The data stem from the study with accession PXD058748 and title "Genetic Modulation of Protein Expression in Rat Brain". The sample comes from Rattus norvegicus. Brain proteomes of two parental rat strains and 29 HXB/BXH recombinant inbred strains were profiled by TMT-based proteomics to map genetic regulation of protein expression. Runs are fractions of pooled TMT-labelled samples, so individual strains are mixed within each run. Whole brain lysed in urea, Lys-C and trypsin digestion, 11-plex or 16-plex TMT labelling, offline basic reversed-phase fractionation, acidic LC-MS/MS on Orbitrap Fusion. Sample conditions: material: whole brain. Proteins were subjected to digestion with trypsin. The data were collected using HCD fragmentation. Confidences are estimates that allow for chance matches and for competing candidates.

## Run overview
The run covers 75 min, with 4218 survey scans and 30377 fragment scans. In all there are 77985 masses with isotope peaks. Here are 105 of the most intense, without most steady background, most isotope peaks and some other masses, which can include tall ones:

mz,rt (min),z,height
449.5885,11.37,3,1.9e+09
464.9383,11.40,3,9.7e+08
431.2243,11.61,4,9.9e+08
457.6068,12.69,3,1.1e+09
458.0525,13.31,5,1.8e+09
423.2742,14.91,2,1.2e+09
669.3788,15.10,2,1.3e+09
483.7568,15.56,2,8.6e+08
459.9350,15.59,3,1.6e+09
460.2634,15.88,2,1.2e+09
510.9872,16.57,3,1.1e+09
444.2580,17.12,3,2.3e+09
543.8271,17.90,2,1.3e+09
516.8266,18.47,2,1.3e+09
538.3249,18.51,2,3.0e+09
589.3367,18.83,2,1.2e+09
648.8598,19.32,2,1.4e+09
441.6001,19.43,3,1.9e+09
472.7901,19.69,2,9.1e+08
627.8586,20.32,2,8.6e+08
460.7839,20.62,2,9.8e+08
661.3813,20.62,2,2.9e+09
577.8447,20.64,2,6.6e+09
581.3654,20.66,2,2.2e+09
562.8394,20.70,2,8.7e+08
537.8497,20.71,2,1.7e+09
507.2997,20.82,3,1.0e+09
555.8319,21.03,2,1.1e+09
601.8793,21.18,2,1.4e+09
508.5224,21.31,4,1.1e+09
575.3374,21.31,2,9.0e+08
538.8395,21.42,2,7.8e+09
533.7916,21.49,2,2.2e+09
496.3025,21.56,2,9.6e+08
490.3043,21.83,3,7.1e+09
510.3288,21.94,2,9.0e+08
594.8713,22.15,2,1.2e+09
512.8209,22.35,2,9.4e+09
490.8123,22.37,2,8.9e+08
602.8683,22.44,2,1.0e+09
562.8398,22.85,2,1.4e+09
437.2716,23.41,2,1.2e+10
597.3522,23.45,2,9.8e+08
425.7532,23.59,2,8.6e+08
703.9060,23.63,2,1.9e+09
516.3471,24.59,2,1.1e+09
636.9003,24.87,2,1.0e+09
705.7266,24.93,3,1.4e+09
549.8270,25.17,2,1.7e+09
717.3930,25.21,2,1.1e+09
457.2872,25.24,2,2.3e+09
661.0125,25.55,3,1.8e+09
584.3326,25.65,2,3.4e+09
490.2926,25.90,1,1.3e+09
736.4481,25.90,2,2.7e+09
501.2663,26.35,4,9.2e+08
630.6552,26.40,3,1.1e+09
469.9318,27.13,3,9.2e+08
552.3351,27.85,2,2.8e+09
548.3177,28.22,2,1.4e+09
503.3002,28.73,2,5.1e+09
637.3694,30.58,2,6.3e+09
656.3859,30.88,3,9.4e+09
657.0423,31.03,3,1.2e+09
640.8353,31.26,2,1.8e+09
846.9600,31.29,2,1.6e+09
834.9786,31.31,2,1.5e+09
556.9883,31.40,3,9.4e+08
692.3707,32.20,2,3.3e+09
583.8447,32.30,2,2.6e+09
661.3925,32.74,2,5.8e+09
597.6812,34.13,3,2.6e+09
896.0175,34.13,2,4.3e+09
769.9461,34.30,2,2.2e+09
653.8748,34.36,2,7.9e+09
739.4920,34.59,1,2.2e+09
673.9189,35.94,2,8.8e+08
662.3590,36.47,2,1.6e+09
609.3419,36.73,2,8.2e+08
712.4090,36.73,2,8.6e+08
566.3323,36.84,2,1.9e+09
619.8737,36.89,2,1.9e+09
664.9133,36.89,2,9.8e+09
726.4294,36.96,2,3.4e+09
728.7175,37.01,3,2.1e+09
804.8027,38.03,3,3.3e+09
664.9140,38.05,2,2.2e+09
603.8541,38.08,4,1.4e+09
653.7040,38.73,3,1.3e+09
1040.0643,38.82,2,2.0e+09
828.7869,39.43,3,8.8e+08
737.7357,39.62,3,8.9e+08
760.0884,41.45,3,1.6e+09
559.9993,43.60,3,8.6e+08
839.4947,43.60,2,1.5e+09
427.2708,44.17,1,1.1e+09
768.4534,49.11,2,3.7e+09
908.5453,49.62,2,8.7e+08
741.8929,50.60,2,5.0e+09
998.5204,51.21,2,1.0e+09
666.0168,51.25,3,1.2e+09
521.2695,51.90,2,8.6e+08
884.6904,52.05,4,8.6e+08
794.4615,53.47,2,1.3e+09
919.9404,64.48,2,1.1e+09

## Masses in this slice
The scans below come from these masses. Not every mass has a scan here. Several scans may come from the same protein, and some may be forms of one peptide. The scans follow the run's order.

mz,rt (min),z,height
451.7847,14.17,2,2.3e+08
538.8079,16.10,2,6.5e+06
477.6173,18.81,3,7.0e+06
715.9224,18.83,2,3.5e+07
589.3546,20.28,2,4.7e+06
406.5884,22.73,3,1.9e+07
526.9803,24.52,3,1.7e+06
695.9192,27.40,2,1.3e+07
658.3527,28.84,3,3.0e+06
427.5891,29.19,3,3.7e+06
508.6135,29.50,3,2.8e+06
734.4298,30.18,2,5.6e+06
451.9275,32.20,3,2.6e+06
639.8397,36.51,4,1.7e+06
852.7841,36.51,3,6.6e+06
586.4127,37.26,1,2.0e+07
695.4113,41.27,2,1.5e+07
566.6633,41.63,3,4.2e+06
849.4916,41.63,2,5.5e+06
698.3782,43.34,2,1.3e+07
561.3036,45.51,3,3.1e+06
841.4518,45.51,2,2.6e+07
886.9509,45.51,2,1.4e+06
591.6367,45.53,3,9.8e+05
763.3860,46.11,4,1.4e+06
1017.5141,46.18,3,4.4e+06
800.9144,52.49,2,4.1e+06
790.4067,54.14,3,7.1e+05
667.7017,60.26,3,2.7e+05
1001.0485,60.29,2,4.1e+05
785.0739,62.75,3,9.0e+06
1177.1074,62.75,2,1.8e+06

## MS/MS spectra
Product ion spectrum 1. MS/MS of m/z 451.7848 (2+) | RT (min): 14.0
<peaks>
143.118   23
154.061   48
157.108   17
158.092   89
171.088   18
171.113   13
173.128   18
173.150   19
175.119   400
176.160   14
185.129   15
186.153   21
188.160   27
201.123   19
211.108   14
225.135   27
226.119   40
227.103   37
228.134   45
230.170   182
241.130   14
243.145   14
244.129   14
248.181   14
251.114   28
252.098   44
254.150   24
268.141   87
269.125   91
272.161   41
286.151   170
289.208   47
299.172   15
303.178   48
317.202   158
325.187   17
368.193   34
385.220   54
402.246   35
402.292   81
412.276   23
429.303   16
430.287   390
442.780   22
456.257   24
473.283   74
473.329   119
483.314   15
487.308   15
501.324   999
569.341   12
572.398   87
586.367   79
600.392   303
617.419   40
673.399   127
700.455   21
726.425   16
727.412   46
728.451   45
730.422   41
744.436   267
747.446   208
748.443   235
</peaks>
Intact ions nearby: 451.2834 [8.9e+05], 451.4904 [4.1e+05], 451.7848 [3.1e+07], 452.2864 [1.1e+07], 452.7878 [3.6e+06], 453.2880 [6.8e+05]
Marked peaks:
m/z 175.12: y1 +R
m/z 303.18: y3 +GA
m/z 402.25: y4 +V
m/z 473.28: y5 +A
m/z 586.37: y6 +L
m/z 317.20: b1 +(tmt)-S
m/z 430.29: b2 +L
m/z 501.32: b3 +A
m/z 600.39: b4 +V
m/z 728.45: b6 +GA
m/z 157.11: y1-H2O
m/z 158.09: y1-NH3
m/z 286.15: y3-NH3
m/z 385.22: y4-NH3
m/z 456.26: y5-NH3
m/z 569.34: y6-NH3
m/z 412.28: b2-H2O
m/z 483.31: b3-H2O
m/z 289.21: a1
m/z 402.29: a2
m/z 473.33: a3
m/z 572.40: a4
m/z 700.46: a6
m/z 442.78: parent-H2O++
m/z 143.12: int(AV-CO)
m/z 171.11: int(AV)
m/z 185.13: int(LA)
m/z 228.13: int(AVG)
m/z 299.17: int(AVGA)
m/z 230.17: whole tag
Candidates:
* (tmt)-SLAVGAR | 0.95

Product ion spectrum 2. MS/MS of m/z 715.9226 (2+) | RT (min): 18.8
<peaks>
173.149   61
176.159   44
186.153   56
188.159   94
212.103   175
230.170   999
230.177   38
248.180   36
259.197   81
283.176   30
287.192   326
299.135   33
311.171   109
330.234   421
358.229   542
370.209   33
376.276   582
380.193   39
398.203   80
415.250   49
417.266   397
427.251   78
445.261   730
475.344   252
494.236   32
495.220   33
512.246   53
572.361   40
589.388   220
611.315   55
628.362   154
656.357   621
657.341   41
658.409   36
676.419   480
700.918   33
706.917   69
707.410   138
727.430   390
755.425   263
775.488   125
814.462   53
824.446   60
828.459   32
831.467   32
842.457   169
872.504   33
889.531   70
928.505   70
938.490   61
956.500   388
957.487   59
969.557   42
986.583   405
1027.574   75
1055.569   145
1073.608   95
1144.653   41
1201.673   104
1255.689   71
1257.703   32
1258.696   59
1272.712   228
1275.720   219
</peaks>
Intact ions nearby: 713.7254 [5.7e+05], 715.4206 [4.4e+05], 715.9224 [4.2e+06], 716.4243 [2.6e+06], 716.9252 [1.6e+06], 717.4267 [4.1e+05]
Marked peaks:
m/z 376.28: y1 +K(tmt)
m/z 475.34: y2 +V
m/z 589.39: y3 +N
m/z 676.42: y4 +S
m/z 775.49: y5 +V
m/z 889.53: y6 +N
m/z 986.58: y7 +P
m/z 1073.61: y8 +S
m/z 1144.65: y9 +A
m/z 287.19: b1 +(tmt)-G
m/z 358.23: b2 +A
m/z 445.26: b3 +S
m/z 656.36: b5 +PN
m/z 755.43: b6 +V
m/z 842.46: b7 +S
m/z 956.50: b8 +N
m/z 1055.57: b9 +V
m/z 572.36: y3-NH3
m/z 658.41: y4-H2O
m/z 872.50: y6-NH3
m/z 969.56: y7-NH3
m/z 427.25: b3-H2O
m/z 824.45: b7-H2O
m/z 938.49: b8-H2O
m/z 259.20: a1
m/z 330.23: a2
m/z 417.27: a3
m/z 628.36: a5
m/z 727.43: a6
m/z 814.46: a7
m/z 928.51: a8
m/z 1027.57: a9
m/z 706.92: parent-H2O++
m/z 707.41: parent-NH3++
m/z 212.10: int(PN)
m/z 299.14: int(SPN)
m/z 311.17: int(PNV)
m/z 398.20: int(SPNV)
m/z 512.25: int(PNVSN)
m/z 611.32: int(PNVSNV)
m/z 230.17: whole tag
Candidates:
* (tmt)-GASPNVSNVK(tmt) | 0.99

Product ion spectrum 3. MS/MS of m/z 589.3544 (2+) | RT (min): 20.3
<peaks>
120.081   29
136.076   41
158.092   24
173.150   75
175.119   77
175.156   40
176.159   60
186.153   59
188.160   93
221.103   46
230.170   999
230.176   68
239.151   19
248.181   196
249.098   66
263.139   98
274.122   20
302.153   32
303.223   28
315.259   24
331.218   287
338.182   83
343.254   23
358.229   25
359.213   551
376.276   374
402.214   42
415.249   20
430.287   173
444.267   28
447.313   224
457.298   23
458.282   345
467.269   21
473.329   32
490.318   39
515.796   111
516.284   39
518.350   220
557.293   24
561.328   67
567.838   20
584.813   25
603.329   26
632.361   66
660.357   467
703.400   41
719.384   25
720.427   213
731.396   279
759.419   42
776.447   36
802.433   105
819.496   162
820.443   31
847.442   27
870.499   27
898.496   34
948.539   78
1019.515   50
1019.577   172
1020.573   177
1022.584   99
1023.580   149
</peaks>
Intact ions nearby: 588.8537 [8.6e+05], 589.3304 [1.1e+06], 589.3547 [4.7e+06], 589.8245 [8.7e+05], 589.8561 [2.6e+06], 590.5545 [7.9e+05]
Marked peaks:
m/z 376.28: y1 +K(tmt)
m/z 447.31: y2 +A
m/z 518.35: y3 +A
m/z 720.43: y5 +MA
m/z 819.50: y6 +V
m/z 359.21: b1 +(tmt)-E
m/z 458.28: b2 +V
m/z 660.36: b4 +MA
m/z 731.40: b5 +A
m/z 802.43: b6 +A
m/z 703.40: y5-NH3
m/z 331.22: a1
m/z 430.29: a2
m/z 561.33: a3
m/z 632.36: a4
m/z 274.12: int(MAA)
m/z 302.15: int(VMA)
m/z 230.17: whole tag
Candidates:
* (tmt)-EVMAAAK(tmt) | 0.95

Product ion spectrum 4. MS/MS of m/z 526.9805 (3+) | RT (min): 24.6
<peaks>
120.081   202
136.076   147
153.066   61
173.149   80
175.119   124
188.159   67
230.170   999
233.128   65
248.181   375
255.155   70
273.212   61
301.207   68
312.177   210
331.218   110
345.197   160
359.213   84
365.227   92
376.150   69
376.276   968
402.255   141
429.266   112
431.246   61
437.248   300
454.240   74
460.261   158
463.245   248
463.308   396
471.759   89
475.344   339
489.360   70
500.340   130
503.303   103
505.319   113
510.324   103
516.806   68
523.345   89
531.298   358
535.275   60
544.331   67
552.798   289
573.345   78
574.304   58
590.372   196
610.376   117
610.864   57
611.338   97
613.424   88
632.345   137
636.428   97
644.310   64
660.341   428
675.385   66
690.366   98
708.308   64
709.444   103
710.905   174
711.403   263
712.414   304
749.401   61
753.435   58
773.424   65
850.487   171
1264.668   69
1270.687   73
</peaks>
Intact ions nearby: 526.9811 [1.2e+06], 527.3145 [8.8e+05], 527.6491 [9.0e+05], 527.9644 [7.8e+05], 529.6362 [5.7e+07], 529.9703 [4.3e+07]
Marked peaks:
m/z 376.28: y1 +K(tmt)
m/z 475.34: y2 +V
m/z 590.37: y3 +D
m/z 753.44: y4 +Y
m/z 850.49: y5 +P
m/z 610.86: y8++ +TLR
m/z 359.21: b1 +(tmt)-E
m/z 460.26: b2 +T
m/z 573.35: b3 +L
m/z 365.23: b4++ +R
m/z 552.80: b7++ +PYD
m/z 712.41: b4-NH3
m/z 331.22: a1
m/z 376.15: int(PYD)
m/z 136.08: imm Y
m/z 230.17: whole tag
Candidates:
* (tmt)-ETLRPYDVK(tmt) | 0.99

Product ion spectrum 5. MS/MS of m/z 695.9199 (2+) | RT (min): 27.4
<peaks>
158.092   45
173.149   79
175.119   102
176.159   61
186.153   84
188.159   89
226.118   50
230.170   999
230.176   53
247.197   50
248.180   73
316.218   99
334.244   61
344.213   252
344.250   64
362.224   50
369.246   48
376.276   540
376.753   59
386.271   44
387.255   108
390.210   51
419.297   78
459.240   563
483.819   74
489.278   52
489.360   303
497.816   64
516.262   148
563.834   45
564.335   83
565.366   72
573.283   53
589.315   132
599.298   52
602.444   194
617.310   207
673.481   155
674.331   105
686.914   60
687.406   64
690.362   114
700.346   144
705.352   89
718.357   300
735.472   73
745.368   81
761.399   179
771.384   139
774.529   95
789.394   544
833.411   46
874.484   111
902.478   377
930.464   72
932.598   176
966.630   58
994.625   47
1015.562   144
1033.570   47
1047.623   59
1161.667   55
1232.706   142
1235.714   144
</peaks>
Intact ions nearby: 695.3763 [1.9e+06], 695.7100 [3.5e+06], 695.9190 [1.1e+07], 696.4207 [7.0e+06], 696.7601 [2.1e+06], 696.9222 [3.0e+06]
Marked peaks:
m/z 376.28: y1 +K(tmt)
m/z 489.36: y2 +L
m/z 602.44: y3 +L
m/z 673.48: y4 +A
m/z 774.53: y5 +T
m/z 932.60: y7 +GT
m/z 1047.62: y8 +D
m/z 344.21: b1 +(tmt)-N
m/z 459.24: b2 +D
m/z 516.26: b3 +G
m/z 617.31: b4 +T
m/z 718.36: b5 +T
m/z 789.39: b6 +A
m/z 902.48: b7 +L
m/z 1015.56: b8 +L
m/z 599.30: b4-H2O
m/z 700.35: b5-H2O
m/z 771.38: b6-H2O
m/z 316.22: a1
m/z 589.32: a4
m/z 690.36: a5
m/z 761.40: a6
m/z 874.48: a7
m/z 686.91: parent-H2O++
m/z 687.41: parent-NH3++
m/z 230.17: whole tag
Candidates:
* (tmt)-NDGTTALLK(tmt) | 0.99

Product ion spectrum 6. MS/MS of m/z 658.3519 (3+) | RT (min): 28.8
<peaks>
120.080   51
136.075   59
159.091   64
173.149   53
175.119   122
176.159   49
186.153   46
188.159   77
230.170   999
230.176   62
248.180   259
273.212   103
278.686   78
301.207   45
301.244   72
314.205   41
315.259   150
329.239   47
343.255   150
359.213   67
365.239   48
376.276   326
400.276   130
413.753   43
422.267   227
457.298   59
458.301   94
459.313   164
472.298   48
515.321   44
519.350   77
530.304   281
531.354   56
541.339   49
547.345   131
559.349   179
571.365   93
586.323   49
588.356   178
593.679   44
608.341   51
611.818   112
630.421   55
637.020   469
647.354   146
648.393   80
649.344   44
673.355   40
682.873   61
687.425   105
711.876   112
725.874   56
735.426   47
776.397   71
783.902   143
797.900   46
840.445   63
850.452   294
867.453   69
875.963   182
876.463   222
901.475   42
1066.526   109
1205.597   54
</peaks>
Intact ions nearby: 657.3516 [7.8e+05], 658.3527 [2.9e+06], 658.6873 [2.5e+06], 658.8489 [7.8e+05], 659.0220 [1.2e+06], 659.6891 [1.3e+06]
Marked peaks:
m/z 376.28: y1 +K(tmt)
m/z 343.26: b1 +(tmt)-L
m/z 400.28: b2 +G
m/z 547.35: b3 +F
m/z 648.39: b4 +T
m/z 735.43: b5 +S
m/z 850.45: b6 +D
m/z 1066.53: b8 +TD
m/z 611.82: b9++ +R
m/z 725.87: b11++ +VE
m/z 459.31: y2-CH4SO
m/z 588.36: y3-CH4SO
m/z 687.43: y4-CH4SO
m/z 1205.60: b9-NH3
m/z 315.26: a1
m/z 519.35: a3
m/z 637.02: parent-CH4SO+++
m/z 120.08: imm F
m/z 230.17: whole tag
Candidates:
* (tmt)-LGFTSDTDRVEM(ox)K(tmt) | 0.99

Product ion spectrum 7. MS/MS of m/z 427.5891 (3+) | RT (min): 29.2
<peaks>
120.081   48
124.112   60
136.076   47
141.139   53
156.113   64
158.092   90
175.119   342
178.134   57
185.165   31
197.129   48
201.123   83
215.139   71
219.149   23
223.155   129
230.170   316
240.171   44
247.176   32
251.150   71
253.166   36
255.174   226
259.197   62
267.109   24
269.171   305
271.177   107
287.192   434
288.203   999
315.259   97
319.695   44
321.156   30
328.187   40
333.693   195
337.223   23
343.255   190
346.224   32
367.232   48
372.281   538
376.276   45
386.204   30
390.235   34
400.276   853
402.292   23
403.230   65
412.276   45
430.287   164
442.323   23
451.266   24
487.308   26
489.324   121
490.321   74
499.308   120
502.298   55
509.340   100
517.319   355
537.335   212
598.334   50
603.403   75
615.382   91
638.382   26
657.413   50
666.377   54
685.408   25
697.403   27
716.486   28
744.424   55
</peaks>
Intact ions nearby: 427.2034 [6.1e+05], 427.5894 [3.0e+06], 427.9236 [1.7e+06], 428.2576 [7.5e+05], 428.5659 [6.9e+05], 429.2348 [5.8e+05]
Marked peaks:
m/z 175.12: y1 +R
m/z 288.20: y2 +I
m/z 403.23: y3 +D
m/z 502.30: y4 +V
m/z 615.38: y5 +L
m/z 744.42: y6 +E
m/z 287.19: b1 +(tmt)-G
m/z 400.28: b2 +I
m/z 537.34: b3 +H
m/z 269.17: b3++
m/z 666.38: b4 +E
m/z 333.69: b4++
m/z 390.24: b5++ +L
m/z 158.09: y1-NH3
m/z 271.18: y2-NH3
m/z 386.20: y3-NH3
m/z 259.20: a1
m/z 372.28: a2
m/z 509.34: a3
m/z 638.38: a4
m/z 223.16: int(IH-CO)
m/z 251.15: int(IH)
m/z 267.11: int(HE)
m/z 328.19: int(LVD)
m/z 230.17: whole tag
Candidates:
* (tmt)-GIHELVDIR | 0.99

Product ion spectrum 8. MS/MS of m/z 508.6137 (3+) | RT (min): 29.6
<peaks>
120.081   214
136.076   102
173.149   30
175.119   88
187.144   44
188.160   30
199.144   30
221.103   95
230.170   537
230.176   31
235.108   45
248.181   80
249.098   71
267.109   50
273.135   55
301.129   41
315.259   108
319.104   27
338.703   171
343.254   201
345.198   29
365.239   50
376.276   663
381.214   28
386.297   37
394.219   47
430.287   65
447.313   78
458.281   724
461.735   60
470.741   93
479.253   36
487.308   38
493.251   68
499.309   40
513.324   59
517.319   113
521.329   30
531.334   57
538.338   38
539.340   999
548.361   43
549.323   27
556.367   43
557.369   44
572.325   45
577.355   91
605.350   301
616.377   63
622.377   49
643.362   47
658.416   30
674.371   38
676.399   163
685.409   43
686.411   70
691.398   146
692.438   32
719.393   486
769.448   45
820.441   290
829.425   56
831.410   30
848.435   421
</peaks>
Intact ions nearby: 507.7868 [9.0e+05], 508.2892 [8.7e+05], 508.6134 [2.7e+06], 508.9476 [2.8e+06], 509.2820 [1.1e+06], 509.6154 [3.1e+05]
Marked peaks:
m/z 376.28: y1 +K(tmt)
m/z 539.34: y2 +Y
m/z 676.40: y3 +H
m/z 338.70: y3++
m/z 343.25: b1 +(tmt)-L
m/z 458.28: b2 +D
m/z 605.35: b3 +F
m/z 719.39: b4 +N
m/z 848.44: b5 +E
m/z 493.25: b6++ +H
m/z 521.33: y2-H2O
m/z 394.22: y4-H2O++
m/z 831.41: b5-NH3
m/z 315.26: a1
m/z 430.29: a2
m/z 577.36: a3
m/z 691.40: a4
m/z 820.44: a5
m/z 249.10: int(EH-H2O)
m/z 267.11: int(EH)
m/z 273.14: int(HY-CO)
m/z 301.13: int(HY)
m/z 120.08: imm F
m/z 136.08: imm Y
m/z 230.17: whole tag
Candidates:
* (tmt)-LDFNEHYK(tmt) | 0.99

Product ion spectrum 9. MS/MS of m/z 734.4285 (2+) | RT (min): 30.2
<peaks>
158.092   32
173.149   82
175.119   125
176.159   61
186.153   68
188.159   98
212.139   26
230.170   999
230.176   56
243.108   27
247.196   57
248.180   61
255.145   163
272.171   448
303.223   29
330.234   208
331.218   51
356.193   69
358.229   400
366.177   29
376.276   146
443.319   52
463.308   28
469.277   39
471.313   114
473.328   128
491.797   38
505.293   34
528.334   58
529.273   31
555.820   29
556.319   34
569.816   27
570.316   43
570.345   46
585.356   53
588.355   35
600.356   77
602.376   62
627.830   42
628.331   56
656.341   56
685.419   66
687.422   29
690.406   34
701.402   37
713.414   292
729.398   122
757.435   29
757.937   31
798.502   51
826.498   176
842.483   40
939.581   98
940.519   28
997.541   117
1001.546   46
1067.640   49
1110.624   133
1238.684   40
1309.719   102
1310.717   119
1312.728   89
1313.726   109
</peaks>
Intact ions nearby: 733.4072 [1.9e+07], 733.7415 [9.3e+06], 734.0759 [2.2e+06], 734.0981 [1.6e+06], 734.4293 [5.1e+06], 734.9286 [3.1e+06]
Marked peaks:
m/z 175.12: y1 +R
m/z 272.17: y2 +P
m/z 529.27: y4 +QE
m/z 940.52: y8
m/z 997.54: y9 +G
m/z 1110.62: y10 +L
m/z 555.82: y10++
m/z 358.23: b1 +(tmt)-Q
m/z 471.31: b2 +L
m/z 528.33: b3 +G
m/z 585.36: b4 +G
m/z 713.41: b5 +Q
m/z 826.50: b6 +L
m/z 939.58: b7 +I
m/z 1067.64: b8 +Q
m/z 158.09: y1-NH3
m/z 255.15: y2-NH3
m/z 330.23: a1
m/z 443.32: a2
m/z 685.42: a5
m/z 798.50: a6
m/z 243.11: int(GGQ)
m/z 356.19: int(LGGQ)
m/z 230.17: whole tag
m/z 556.32: y10++ M+1
Candidates:
* (tmt)-QLGGQLIQEPR | 0.99

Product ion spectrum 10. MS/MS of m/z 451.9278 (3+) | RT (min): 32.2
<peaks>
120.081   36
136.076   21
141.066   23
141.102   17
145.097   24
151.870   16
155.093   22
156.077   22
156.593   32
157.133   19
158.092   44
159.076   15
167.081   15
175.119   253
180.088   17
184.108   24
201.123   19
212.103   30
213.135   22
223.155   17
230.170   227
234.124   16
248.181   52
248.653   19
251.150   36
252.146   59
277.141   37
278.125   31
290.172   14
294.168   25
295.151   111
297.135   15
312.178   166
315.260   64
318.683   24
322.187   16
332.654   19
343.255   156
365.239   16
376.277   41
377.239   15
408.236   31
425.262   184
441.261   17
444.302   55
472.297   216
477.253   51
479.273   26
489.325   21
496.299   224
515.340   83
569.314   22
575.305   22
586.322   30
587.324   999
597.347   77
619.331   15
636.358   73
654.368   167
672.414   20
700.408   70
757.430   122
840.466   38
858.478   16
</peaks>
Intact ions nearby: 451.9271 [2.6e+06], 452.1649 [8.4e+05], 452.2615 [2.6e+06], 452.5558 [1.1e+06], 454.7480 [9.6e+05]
Marked peaks:
m/z 175.12: y1 +R
m/z 312.18: y2 +H
m/z 156.59: y2++
m/z 425.26: y3 +L
m/z 213.14: y3++
m/z 496.30: y4 +A
m/z 248.65: y4++
m/z 597.35: y5 +T
m/z 654.37: y6 +G
m/z 343.26: b1 +(tmt)-L
m/z 472.30: b2 +E
m/z 587.32: b3 +D
m/z 700.41: b4 +L
m/z 757.43: b5 +G
m/z 858.48: b6 +T
m/z 158.09: y1-NH3
m/z 294.17: y2-H2O
m/z 295.15: y2-NH3
m/z 408.24: y3-NH3
m/z 479.27: y4-NH3
m/z 290.17: y5-H2O++
m/z 636.36: y6-H2O
m/z 318.68: y6-H2O++
m/z 569.31: b3-H2O
m/z 840.47: b6-H2O
m/z 315.26: a1
m/z 444.30: a2
m/z 672.41: a4
m/z 141.07: int(GT-H2O)
m/z 159.08: int(GT)
m/z 223.16: int(LH-CO)
m/z 251.15: int(LH)
m/z 322.19: int(ALH)
m/z 230.17: whole tag
Candidates:
* (tmt)-LEDLGTALHR | 0.99

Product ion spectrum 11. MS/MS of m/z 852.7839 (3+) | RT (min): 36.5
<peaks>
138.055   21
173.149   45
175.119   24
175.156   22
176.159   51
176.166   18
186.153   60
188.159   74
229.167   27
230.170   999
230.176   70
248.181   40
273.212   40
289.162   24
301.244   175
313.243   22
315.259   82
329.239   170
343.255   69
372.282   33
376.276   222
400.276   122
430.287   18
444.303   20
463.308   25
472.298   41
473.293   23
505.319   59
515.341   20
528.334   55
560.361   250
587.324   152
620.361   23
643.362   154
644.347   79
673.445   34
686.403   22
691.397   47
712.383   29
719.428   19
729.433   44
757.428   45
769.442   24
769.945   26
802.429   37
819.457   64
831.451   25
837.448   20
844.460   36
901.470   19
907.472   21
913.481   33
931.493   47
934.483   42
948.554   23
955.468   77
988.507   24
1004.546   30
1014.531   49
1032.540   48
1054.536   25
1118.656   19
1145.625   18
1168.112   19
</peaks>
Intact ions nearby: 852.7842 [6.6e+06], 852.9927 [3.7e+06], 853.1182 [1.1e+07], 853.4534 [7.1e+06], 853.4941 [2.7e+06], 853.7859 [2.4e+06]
Marked peaks:
m/z 376.28: y1 +K(tmt)
m/z 505.32: y2 +E
m/z 691.40: y3 +W
m/z 819.46: y4 +Q
m/z 934.48: y5 +D
m/z 769.44: y8++ +VFK(tmt)
m/z 329.24: b1 +(tmt)-V
m/z 400.28: b2 +A
m/z 528.33: b3 +Q
m/z 643.36: b4 +D
m/z 802.43: y4-NH3
m/z 955.47: b7-CH4SO
m/z 1054.54: b8-CH4SO
m/z 301.24: a1
m/z 372.28: a2
m/z 831.45: parent-CH4SO+++
m/z 620.36: int(FK(tmt)D)
m/z 719.43: int(DVFK(tmt))
m/z 230.17: whole tag
m/z 769.95: y8++ M+1
Candidates:
* (tmt)-VAQDNM(ox)DVFK(tmt)DQWEK(tmt) | 0.99

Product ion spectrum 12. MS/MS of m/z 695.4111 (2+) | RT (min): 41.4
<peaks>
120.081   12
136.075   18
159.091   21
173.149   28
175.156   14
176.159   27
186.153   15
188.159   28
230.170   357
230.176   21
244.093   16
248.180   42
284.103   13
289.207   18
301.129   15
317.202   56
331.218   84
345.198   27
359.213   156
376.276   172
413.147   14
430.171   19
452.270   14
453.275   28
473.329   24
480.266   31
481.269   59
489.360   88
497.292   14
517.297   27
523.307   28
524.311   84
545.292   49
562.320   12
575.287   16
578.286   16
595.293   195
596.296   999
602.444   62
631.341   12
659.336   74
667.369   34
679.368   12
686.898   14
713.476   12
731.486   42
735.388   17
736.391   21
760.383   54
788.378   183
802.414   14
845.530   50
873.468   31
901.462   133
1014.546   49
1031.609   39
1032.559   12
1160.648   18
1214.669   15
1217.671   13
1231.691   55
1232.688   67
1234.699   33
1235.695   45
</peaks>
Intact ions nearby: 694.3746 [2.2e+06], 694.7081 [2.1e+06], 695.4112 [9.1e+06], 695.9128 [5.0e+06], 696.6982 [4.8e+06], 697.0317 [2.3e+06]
Marked peaks:
m/z 376.28: y1 +K(tmt)
m/z 489.36: y2 +I
m/z 602.44: y3 +L
m/z 731.49: y4 +E
m/z 845.53: y5 +N
m/z 1031.61: y6 +W
m/z 359.21: b1 +(tmt)-E
m/z 545.29: b2 +W
m/z 659.34: b3 +N
m/z 788.38: b4 +E
m/z 901.46: b5 +L
m/z 1014.55: b6 +I
m/z 713.48: y4-H2O
m/z 331.22: a1
m/z 517.30: a2
m/z 631.34: a3
m/z 760.38: a4
m/z 873.47: a5
m/z 686.90: parent-NH3++
m/z 430.17: int(WNE)
m/z 159.09: imm W
m/z 230.17: whole tag
Candidates:
* (tmt)-EWNELIK(tmt) | 0.99

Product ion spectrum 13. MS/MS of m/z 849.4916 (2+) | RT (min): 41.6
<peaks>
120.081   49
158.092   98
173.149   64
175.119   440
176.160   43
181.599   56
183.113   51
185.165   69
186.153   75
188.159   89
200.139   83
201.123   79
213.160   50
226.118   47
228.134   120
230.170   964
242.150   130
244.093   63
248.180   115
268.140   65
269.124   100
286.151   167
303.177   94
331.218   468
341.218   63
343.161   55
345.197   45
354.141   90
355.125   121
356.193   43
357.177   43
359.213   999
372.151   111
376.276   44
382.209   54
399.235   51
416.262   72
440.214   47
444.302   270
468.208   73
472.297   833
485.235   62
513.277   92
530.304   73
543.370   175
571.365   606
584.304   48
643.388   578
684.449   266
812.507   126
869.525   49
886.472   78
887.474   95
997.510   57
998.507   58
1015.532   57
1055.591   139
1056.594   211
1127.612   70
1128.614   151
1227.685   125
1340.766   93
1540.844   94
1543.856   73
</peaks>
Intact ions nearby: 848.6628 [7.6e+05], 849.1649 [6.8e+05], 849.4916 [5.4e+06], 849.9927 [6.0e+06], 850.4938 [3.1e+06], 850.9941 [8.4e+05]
Marked peaks:
m/z 175.12: y1 +R
m/z 303.18: y2 +Q
m/z 416.26: y3 +L
m/z 530.30: y4 +N
m/z 643.39: y5 +I
m/z 886.47: y8 +GAD
m/z 1127.61: y10 +LQ
m/z 359.21: b1 +(tmt)-E
m/z 472.30: b2 +L
m/z 571.37: b3 +V
m/z 684.45: b4 +L
m/z 812.51: b5 +Q
m/z 869.53: b6 +G
m/z 1055.59: b8 +AD
m/z 158.09: y1-NH3
m/z 286.15: y2-NH3
m/z 399.24: y3-NH3
m/z 513.28: y4-NH3
m/z 997.51: y9-NH3
m/z 331.22: a1
m/z 444.30: a2
m/z 543.37: a3
m/z 185.17: int(LV-CO)
m/z 200.14: int(IN-CO)
m/z 213.16: int(LV)
m/z 228.13: int(IN)
m/z 242.15: int(LQ)
m/z 244.09: int(GAD)
m/z 341.22: int(VLQ)
m/z 343.16: int(DIN)
m/z 356.19: int(NLQ)
m/z 357.18: int(GADI)
m/z 372.15: int(QGAD)
m/z 230.17: whole tag
m/z 998.51: y9-NH3 M+1
Candidates:
* (tmt)-ELVLQGADINLQR | 0.99

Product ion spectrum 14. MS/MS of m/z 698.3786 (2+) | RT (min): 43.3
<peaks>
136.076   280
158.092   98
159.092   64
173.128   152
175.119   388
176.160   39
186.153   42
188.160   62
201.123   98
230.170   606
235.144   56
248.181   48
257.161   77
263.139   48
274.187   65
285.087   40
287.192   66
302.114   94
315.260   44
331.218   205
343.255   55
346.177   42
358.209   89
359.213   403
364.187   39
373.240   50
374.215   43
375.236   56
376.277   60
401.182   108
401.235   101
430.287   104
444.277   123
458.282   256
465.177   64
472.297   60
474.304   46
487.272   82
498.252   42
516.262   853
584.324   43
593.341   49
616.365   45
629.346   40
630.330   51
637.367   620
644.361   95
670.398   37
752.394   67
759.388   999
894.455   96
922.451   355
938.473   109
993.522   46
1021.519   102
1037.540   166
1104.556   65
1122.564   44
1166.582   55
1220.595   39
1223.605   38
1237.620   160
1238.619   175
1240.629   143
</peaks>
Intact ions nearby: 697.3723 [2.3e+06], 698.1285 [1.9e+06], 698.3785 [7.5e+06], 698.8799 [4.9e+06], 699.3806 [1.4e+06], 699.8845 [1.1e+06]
Marked peaks:
m/z 175.12: y1 +R
m/z 274.19: y2 +V
m/z 375.24: y3 +T
m/z 474.30: y4 +V
m/z 637.37: y5 +Y
m/z 752.39: y6 +D
m/z 938.47: y7 +W
m/z 1037.54: y8 +V
m/z 359.21: b1 +(tmt)-E
m/z 458.28: b2 +V
m/z 644.36: b3 +W
m/z 759.39: b4 +D
m/z 922.45: b5 +Y
m/z 1021.52: b6 +V
m/z 1122.56: b7 +T
m/z 158.09: y1-NH3
m/z 257.16: y2-NH3
m/z 358.21: y3-NH3
m/z 1104.56: b7-H2O
m/z 331.22: a1
m/z 430.29: a2
m/z 616.37: a3
m/z 894.46: a5
m/z 993.52: a6
m/z 173.13: int(VT-CO)
m/z 201.12: int(VT)
m/z 235.14: int(YV-CO)
m/z 263.14: int(YV)
m/z 302.11: int(WD)
m/z 346.18: int(YVT-H2O)
m/z 364.19: int(YVT)
m/z 401.18: int(VWD)
m/z 465.18: int(WDY)
m/z 136.08: imm Y
m/z 159.09: imm W
m/z 230.17: whole tag
Candidates:
* (tmt)-EVWDYVTVR | 0.99

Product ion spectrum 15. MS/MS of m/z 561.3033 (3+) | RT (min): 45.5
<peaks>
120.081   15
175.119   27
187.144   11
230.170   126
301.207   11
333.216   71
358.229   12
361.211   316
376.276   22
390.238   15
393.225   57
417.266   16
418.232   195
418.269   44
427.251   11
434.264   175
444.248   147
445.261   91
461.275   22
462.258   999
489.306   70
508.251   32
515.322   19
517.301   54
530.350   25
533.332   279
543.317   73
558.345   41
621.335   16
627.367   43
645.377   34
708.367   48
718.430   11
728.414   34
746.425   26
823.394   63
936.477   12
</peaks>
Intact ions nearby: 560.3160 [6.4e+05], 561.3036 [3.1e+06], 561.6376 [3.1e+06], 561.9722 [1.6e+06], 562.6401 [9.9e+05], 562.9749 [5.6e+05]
Marked peaks:
m/z 175.12: y1 +R
m/z 393.23: y3 +FA
m/z 508.25: y4 +D
m/z 621.34: y5 +L
m/z 708.37: y6 +S
m/z 823.39: y7 +D
m/z 936.48: y8 +L
m/z 301.21: b1 +(tmt)-A
m/z 358.23: b2 +G
m/z 445.26: b3 +S
m/z 558.35: b4 +I
m/z 645.38: b5 +S
m/z 746.43: b6 +T
m/z 427.25: b3-H2O
m/z 627.37: b5-H2O
m/z 728.41: b6-H2O
m/z 417.27: a3
m/z 530.35: a4
m/z 718.43: a6
m/z 120.08: imm F
m/z 230.17: whole tag
Candidates:
* (tmt)-AGSISTLDSLDFAR | 0.99

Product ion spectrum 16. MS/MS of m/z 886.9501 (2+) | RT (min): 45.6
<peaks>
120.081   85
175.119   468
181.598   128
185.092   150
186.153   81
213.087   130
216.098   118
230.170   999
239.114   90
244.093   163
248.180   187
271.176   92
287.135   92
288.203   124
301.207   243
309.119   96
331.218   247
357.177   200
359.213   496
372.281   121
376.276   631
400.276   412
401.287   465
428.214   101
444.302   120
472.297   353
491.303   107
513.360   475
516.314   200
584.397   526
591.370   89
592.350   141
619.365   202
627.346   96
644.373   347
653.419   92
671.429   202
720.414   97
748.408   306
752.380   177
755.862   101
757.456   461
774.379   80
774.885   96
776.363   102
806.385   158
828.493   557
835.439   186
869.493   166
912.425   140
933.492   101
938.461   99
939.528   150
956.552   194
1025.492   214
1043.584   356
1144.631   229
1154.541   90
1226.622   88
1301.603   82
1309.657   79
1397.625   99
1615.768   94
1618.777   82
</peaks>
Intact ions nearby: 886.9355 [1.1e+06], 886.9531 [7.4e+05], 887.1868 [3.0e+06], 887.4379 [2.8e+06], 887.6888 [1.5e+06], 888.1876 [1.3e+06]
Marked peaks:
m/z 376.28: y1 +K(tmt)
m/z 491.30: y2 +D
m/z 592.35: y3 +T
m/z 752.38: y4 +C(cam)
m/z 938.46: y5 +W
m/z 1025.49: y6 +S
m/z 1154.54: y7 +E
m/z 1301.60: y8 +F
m/z 359.21: b1 +(tmt)-E
m/z 472.30: b2 +L
m/z 619.37: b3 +F
m/z 748.41: b4 +E
m/z 835.44: b5 +S
m/z 1397.63: b9
m/z 331.22: a1
m/z 444.30: a2
m/z 591.37: a3
m/z 720.41: a4
m/z 120.08: imm F
m/z 230.17: whole tag
Candidates:
* (tmt)-ELFESWC(cam)TDK(tmt) | 0.99

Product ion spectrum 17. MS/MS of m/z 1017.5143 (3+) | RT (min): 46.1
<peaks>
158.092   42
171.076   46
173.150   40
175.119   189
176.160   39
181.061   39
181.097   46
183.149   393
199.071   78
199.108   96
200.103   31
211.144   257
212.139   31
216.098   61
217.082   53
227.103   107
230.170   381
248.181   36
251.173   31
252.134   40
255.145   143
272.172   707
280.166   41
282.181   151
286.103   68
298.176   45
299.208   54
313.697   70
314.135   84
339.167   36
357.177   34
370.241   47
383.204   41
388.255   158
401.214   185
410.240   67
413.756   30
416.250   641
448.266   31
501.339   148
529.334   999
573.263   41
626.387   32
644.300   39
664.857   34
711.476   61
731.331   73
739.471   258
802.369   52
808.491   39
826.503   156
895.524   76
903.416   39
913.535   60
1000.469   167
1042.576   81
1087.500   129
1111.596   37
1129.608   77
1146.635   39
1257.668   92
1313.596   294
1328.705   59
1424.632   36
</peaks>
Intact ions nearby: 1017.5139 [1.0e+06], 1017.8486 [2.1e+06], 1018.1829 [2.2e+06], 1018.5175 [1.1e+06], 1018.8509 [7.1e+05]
Marked peaks:
m/z 175.12: y1 +R
m/z 272.17: y2 +P
m/z 401.21: y3 +E
m/z 573.26: y5 +GD
m/z 644.30: y6 +A
m/z 731.33: y7 +S
m/z 802.37: y8 +A
m/z 903.42: y9 +T
m/z 1000.47: y10 +P
m/z 1087.50: y11 +S
m/z 1313.60: y13 +PE
m/z 416.25: b1 +(tmt)-W
m/z 529.33: b2 +I
m/z 626.39: b3 +P
m/z 739.47: b4 +L
m/z 826.50: b5 +S
m/z 913.54: b6 +S
m/z 1042.58: b7 +E
m/z 1129.61: b8 +S
m/z 1257.67: b9 +Q
m/z 1328.71: b10 +A
m/z 158.09: y1-NH3
m/z 255.15: y2-NH3
m/z 383.20: y3-H2O
m/z 1424.63: y14-NH3
m/z 808.49: b5-H2O
m/z 895.52: b6-H2O
m/z 1111.60: b8-H2O
m/z 388.26: a1
m/z 501.34: a2
m/z 711.48: a4
m/z 181.10: int(PT-H2O)
m/z 183.15: int(IP-CO)
m/z 199.07: int(SE-H2O)
m/z 199.11: int(PT)
m/z 200.10: int(QA)
m/z 211.14: int(IP)
m/z 216.10: int(SQ)
m/z 217.08: int(SE)
m/z 227.10: int(PE)
m/z 280.17: int(PLS-H2O)
m/z 282.18: int(APL)
m/z 298.18: int(PLS)
m/z 314.14: int(PES)
m/z 357.18: int(SPTA)
m/z 410.24: int(QAPL)
m/z 230.17: whole tag
Candidates:
* (tmt)-WIPLSSESQAPLAQPESPTASAGDEPR | 0.99

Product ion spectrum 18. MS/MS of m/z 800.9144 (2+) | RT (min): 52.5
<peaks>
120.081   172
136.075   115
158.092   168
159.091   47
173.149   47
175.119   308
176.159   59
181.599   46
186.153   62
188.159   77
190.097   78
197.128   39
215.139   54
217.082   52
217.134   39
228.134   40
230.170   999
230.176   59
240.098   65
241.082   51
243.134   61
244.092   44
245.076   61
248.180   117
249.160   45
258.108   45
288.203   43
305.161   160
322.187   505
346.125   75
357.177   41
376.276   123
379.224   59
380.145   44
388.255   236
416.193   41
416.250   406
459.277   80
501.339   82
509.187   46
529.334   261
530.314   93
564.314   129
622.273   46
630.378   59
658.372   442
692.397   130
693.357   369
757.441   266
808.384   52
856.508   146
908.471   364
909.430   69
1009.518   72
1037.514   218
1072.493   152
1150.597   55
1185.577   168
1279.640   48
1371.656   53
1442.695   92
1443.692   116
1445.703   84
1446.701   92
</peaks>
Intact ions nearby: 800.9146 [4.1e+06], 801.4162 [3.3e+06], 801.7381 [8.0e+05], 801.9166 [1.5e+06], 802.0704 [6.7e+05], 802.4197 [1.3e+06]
Marked peaks:
m/z 175.12: y1 +R
m/z 322.19: y2 +F
m/z 564.31: y4 +LE
m/z 693.36: y5 +E
m/z 808.38: y6 +D
m/z 909.43: y7 +T
m/z 1072.49: y8 +Y
m/z 1185.58: y9 +I
m/z 416.25: b1 +(tmt)-W
m/z 529.33: b2 +I
m/z 692.40: b3 +Y
m/z 908.47: b5 +TD
m/z 1037.51: b6 +E
m/z 1150.60: b7 +L
m/z 1279.64: b8 +E
m/z 158.09: y1-NH3
m/z 305.16: y2-NH3
m/z 388.26: a1
m/z 501.34: a2
m/z 1009.52: a6
m/z 215.14: int(EL-CO)
m/z 217.08: int(TD)
m/z 243.13: int(EL)
m/z 245.08: int(DE)
m/z 346.13: int(TDE)
m/z 380.15: int(YTD)
m/z 509.19: int(YTDE)
m/z 120.08: imm F
m/z 136.08: imm Y
m/z 159.09: imm W
m/z 230.17: whole tag
Candidates:
* (tmt)-WIYTDELEFR | 0.99

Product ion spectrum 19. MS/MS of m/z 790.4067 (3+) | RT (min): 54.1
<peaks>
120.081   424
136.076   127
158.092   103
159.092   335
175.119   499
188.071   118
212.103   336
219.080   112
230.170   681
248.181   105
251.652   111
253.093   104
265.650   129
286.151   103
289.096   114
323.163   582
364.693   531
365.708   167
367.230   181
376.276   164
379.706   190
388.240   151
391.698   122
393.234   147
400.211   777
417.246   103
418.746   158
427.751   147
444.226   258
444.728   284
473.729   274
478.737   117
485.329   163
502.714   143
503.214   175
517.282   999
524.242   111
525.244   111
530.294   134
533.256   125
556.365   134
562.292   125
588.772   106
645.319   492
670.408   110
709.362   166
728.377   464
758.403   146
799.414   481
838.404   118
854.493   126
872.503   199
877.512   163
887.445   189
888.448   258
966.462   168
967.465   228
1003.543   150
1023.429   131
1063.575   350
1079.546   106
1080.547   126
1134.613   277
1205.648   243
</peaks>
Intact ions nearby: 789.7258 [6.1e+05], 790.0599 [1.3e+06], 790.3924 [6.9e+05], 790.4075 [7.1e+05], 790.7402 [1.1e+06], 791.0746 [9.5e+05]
Marked peaks:
m/z 175.12: y1 +R
m/z 417.25: y3 +LE
m/z 877.51: y7
m/z 1063.58: y9 +GE
m/z 1134.61: y10 +A
m/z 1205.65: y11 +A
m/z 388.24: b2 +(tmt)-SA
m/z 517.28: b3 +E
m/z 728.38: b5 +PN
m/z 799.41: b6 +A
m/z 158.09: y1-NH3
m/z 286.15: y2-H2O
m/z 120.08: imm F
m/z 230.17: whole tag
Candidates:
* (tmt)-SAEPNAM(ox)AFAAGETFLVLER | 0.99
Probable second peptide in the scan: (tmt)-YHDLEC(cam)QLIQEFTSAQR, charge 3, m/z 789.73; its peaks: b2 530.29, y5 562.29, b3 645.32, y6 709.36, b4 758.40, y7 838.40, b5 887.45, y8 966.46, y9 1079.55

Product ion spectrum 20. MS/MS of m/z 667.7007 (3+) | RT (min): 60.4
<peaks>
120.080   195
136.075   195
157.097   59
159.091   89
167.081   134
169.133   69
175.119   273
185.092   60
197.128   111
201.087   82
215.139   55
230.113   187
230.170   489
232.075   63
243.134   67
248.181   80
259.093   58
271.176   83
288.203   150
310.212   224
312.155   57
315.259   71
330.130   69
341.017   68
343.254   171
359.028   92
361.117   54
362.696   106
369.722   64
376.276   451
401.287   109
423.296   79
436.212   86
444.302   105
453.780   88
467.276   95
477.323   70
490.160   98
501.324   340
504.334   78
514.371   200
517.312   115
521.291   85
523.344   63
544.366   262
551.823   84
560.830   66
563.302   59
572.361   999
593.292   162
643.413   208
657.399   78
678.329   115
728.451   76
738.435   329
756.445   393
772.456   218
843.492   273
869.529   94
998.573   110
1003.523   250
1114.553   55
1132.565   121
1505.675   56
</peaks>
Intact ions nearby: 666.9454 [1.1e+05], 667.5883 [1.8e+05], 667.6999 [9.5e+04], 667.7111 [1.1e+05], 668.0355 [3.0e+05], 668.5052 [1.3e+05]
Marked peaks:
m/z 175.12: y1 +R
m/z 288.20: y2 +L
m/z 401.29: y3 +L
m/z 514.37: y4 +I
m/z 643.41: y5 +E
m/z 772.46: y6 +E
m/z 843.49: y7 +A
m/z 1003.52: y8 +C(cam)
m/z 1132.57: y9 +E
m/z 343.25: b1 +(tmt)-I
m/z 444.30: b2 +T
m/z 501.32: b3 +G
m/z 572.36: b4 +A
m/z 756.45: b6 +PS
m/z 869.53: b7 +L
m/z 998.57: b8 +E
m/z 271.18: y2-NH3
m/z 1114.55: y9-H2O
m/z 738.44: b6-H2O
m/z 315.26: a1
m/z 544.37: a4
m/z 728.45: a6
m/z 157.10: int(PS-CO)
m/z 167.08: int(PS-H2O)
m/z 185.09: int(PS)
m/z 201.09: int(AE)
m/z 215.14: int(LE-CO)
m/z 230.11: int(TGA)
m/z 232.08: int(C(cam)A)
m/z 243.13: int(LE)
m/z 259.09: int(EE)
m/z 330.13: int(AEE)
m/z 361.12: int(EC(cam)A)
m/z 490.16: int(EC(cam)AE)
m/z 230.17: whole tag
Candidates:
* (tmt)-ITGAPSLEC(cam)AEEILLR | 0.99

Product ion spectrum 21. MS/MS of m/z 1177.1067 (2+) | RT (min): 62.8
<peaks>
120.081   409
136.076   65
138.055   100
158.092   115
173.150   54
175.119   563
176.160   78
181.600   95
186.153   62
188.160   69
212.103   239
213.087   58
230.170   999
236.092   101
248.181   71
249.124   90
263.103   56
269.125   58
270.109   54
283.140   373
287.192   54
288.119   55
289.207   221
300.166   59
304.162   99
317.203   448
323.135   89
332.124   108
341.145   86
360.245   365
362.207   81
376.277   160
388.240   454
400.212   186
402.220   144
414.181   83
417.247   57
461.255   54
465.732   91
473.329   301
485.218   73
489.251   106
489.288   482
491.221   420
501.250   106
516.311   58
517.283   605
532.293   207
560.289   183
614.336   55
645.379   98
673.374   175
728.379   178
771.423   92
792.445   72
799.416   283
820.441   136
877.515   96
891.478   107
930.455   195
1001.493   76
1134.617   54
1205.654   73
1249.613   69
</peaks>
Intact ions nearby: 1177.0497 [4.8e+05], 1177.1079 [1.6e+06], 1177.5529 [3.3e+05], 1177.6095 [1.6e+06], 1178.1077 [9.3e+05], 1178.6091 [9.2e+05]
Against scan 19, this peptide measures about 16.00 Da lighter. Recurring here: that scan's b3, b5, b6, y1, y3, y7, y10 and y11.
Marked peaks:
m/z 175.12: y1 +R
m/z 304.16: y2 +E
m/z 417.25: y3 +L
m/z 516.31: y4 +V
m/z 877.52: y7 +TFL
m/z 1134.62: y10 +AGE
m/z 1205.65: y11 +A
m/z 317.20: b1 +(tmt)-S
m/z 388.24: b2 +A
m/z 517.28: b3 +E
m/z 614.34: b4 +P
m/z 728.38: b5 +N
m/z 799.42: b6 +A
m/z 930.46: b7 +M
m/z 1001.49: b8 +A
m/z 158.09: y1-NH3
m/z 289.21: a1
m/z 360.25: a2
m/z 489.29: a3
m/z 771.42: a6
m/z 212.10: int(PN)
m/z 249.12: int(TF)
m/z 270.11: int(GET-H2O)
m/z 283.14: int(PNA)
m/z 288.12: int(GET)
m/z 323.14: int(EPN-H2O)
m/z 341.15: int(EPN)
m/z 362.21: int(TFL)
m/z 414.18: int(PNAM)
m/z 485.22: int(PNAMA)
m/z 120.08: imm F
m/z 230.17: whole tag
Candidates:
* (tmt)-SAEPNAMAFAAGETFLVLER | 0.99

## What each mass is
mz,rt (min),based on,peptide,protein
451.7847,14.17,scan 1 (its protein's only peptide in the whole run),(tmt)-SLAVGAR,Similar to MGC15476 protein (Predicted) (A6J8D4) (rests on one peptide)
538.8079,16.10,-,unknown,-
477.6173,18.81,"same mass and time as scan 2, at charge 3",(tmt)-GASPNVSNVK(tmt),Ank1
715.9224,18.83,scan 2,(tmt)-GASPNVSNVK(tmt),Ank1
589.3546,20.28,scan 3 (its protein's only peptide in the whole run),(tmt)-EVMAAAK(tmt),Oxnad1 (rests on one peptide)
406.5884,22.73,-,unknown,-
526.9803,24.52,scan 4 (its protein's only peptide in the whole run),(tmt)-ETLRPYDVK(tmt),Kcnq4 (or a close relative) (rests on one peptide)
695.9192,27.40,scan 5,(tmt)-NDGTTALLK(tmt),Ankrd29
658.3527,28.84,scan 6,(tmt)-LGFTSDTDRVEM(ox)K(tmt),Ank1
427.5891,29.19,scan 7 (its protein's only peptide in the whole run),(tmt)-GIHELVDIR,Brd8 (rests on one peptide)
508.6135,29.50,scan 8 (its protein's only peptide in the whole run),(tmt)-LDFNEHYK(tmt),Tubgcp3 (rests on one peptide)
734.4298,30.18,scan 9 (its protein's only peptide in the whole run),(tmt)-QLGGQLIQEPR,Unc5a (rests on one peptide)
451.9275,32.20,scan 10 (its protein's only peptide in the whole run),(tmt)-LEDLGTALHR,Adprhl1 (rests on one peptide)
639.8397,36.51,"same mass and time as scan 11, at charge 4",(tmt)-VAQDNM(ox)DVFK(tmt)DQWEK(tmt),Ctnna2
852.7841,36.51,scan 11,(tmt)-VAQDNM(ox)DVFK(tmt)DQWEK(tmt),Ctnna2
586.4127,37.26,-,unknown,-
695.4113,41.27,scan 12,(tmt)-EWNELIK(tmt),Otud7b
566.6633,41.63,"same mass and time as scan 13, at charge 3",(tmt)-ELVLQGADINLQR,Ankrd29
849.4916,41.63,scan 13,(tmt)-ELVLQGADINLQR,Ankrd29
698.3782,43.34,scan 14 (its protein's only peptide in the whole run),(tmt)-EVWDYVTVR,Scpep1 (rests on one peptide)
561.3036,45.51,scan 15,(tmt)-AGSISTLDSLDFAR,Relch
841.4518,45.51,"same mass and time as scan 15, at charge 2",(tmt)-AGSISTLDSLDFAR,Relch
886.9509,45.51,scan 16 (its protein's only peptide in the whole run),(tmt)-ELFESWC(cam)TDK(tmt),Cpsf3 (rests on one peptide)
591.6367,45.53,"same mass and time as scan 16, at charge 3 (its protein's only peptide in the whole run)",(tmt)-ELFESWC(cam)TDK(tmt),Cpsf3 (rests on one peptide)
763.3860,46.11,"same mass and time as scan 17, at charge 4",(tmt)-WIPLSSESQAPLAQPESPTASAGDEPR,Otud7b
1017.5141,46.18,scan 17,(tmt)-WIPLSSESQAPLAQPESPTASAGDEPR,Otud7b
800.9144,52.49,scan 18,(tmt)-WIYTDELEFR,Ankfy1
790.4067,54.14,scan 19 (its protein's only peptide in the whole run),(tmt)-SAEPNAM(ox)AFAAGETFLVLER,Nckipsd (rests on one peptide)
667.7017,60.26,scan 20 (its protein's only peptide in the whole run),(tmt)-ITGAPSLEC(cam)AEEILLR,Tbc1d32 (rests on one peptide)
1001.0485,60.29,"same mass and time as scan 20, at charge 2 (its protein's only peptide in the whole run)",(tmt)-ITGAPSLEC(cam)AEEILLR,Tbc1d32 (rests on one peptide)
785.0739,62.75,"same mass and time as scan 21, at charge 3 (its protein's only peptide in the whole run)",(tmt)-SAEPNAMAFAAGETFLVLER,Nckipsd (rests on one peptide)
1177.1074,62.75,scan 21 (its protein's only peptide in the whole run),(tmt)-SAEPNAMAFAAGETFLVLER,Nckipsd (rests on one peptide)

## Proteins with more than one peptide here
- Scans 2 and 6: 2 peptides of Ankyrin 1 (Ank1, A0A8I5ZJ94). These scans cover residues 460-469 and 1435-1447 of its 1908 residues.
- Scans 5 and 13: 2 peptides of Ankyrin repeat domain 29 (Ankrd29, A0A8I6A693). These scans cover residues 64-76 and 209-217 of its 309 residues.
- Scans 12 and 17: 2 peptides of ubiquitinyl hydrolase 1 (Otud7b, A0A0G2K5N0). These scans cover residues 280-286 and 456-482 of its 864 residues.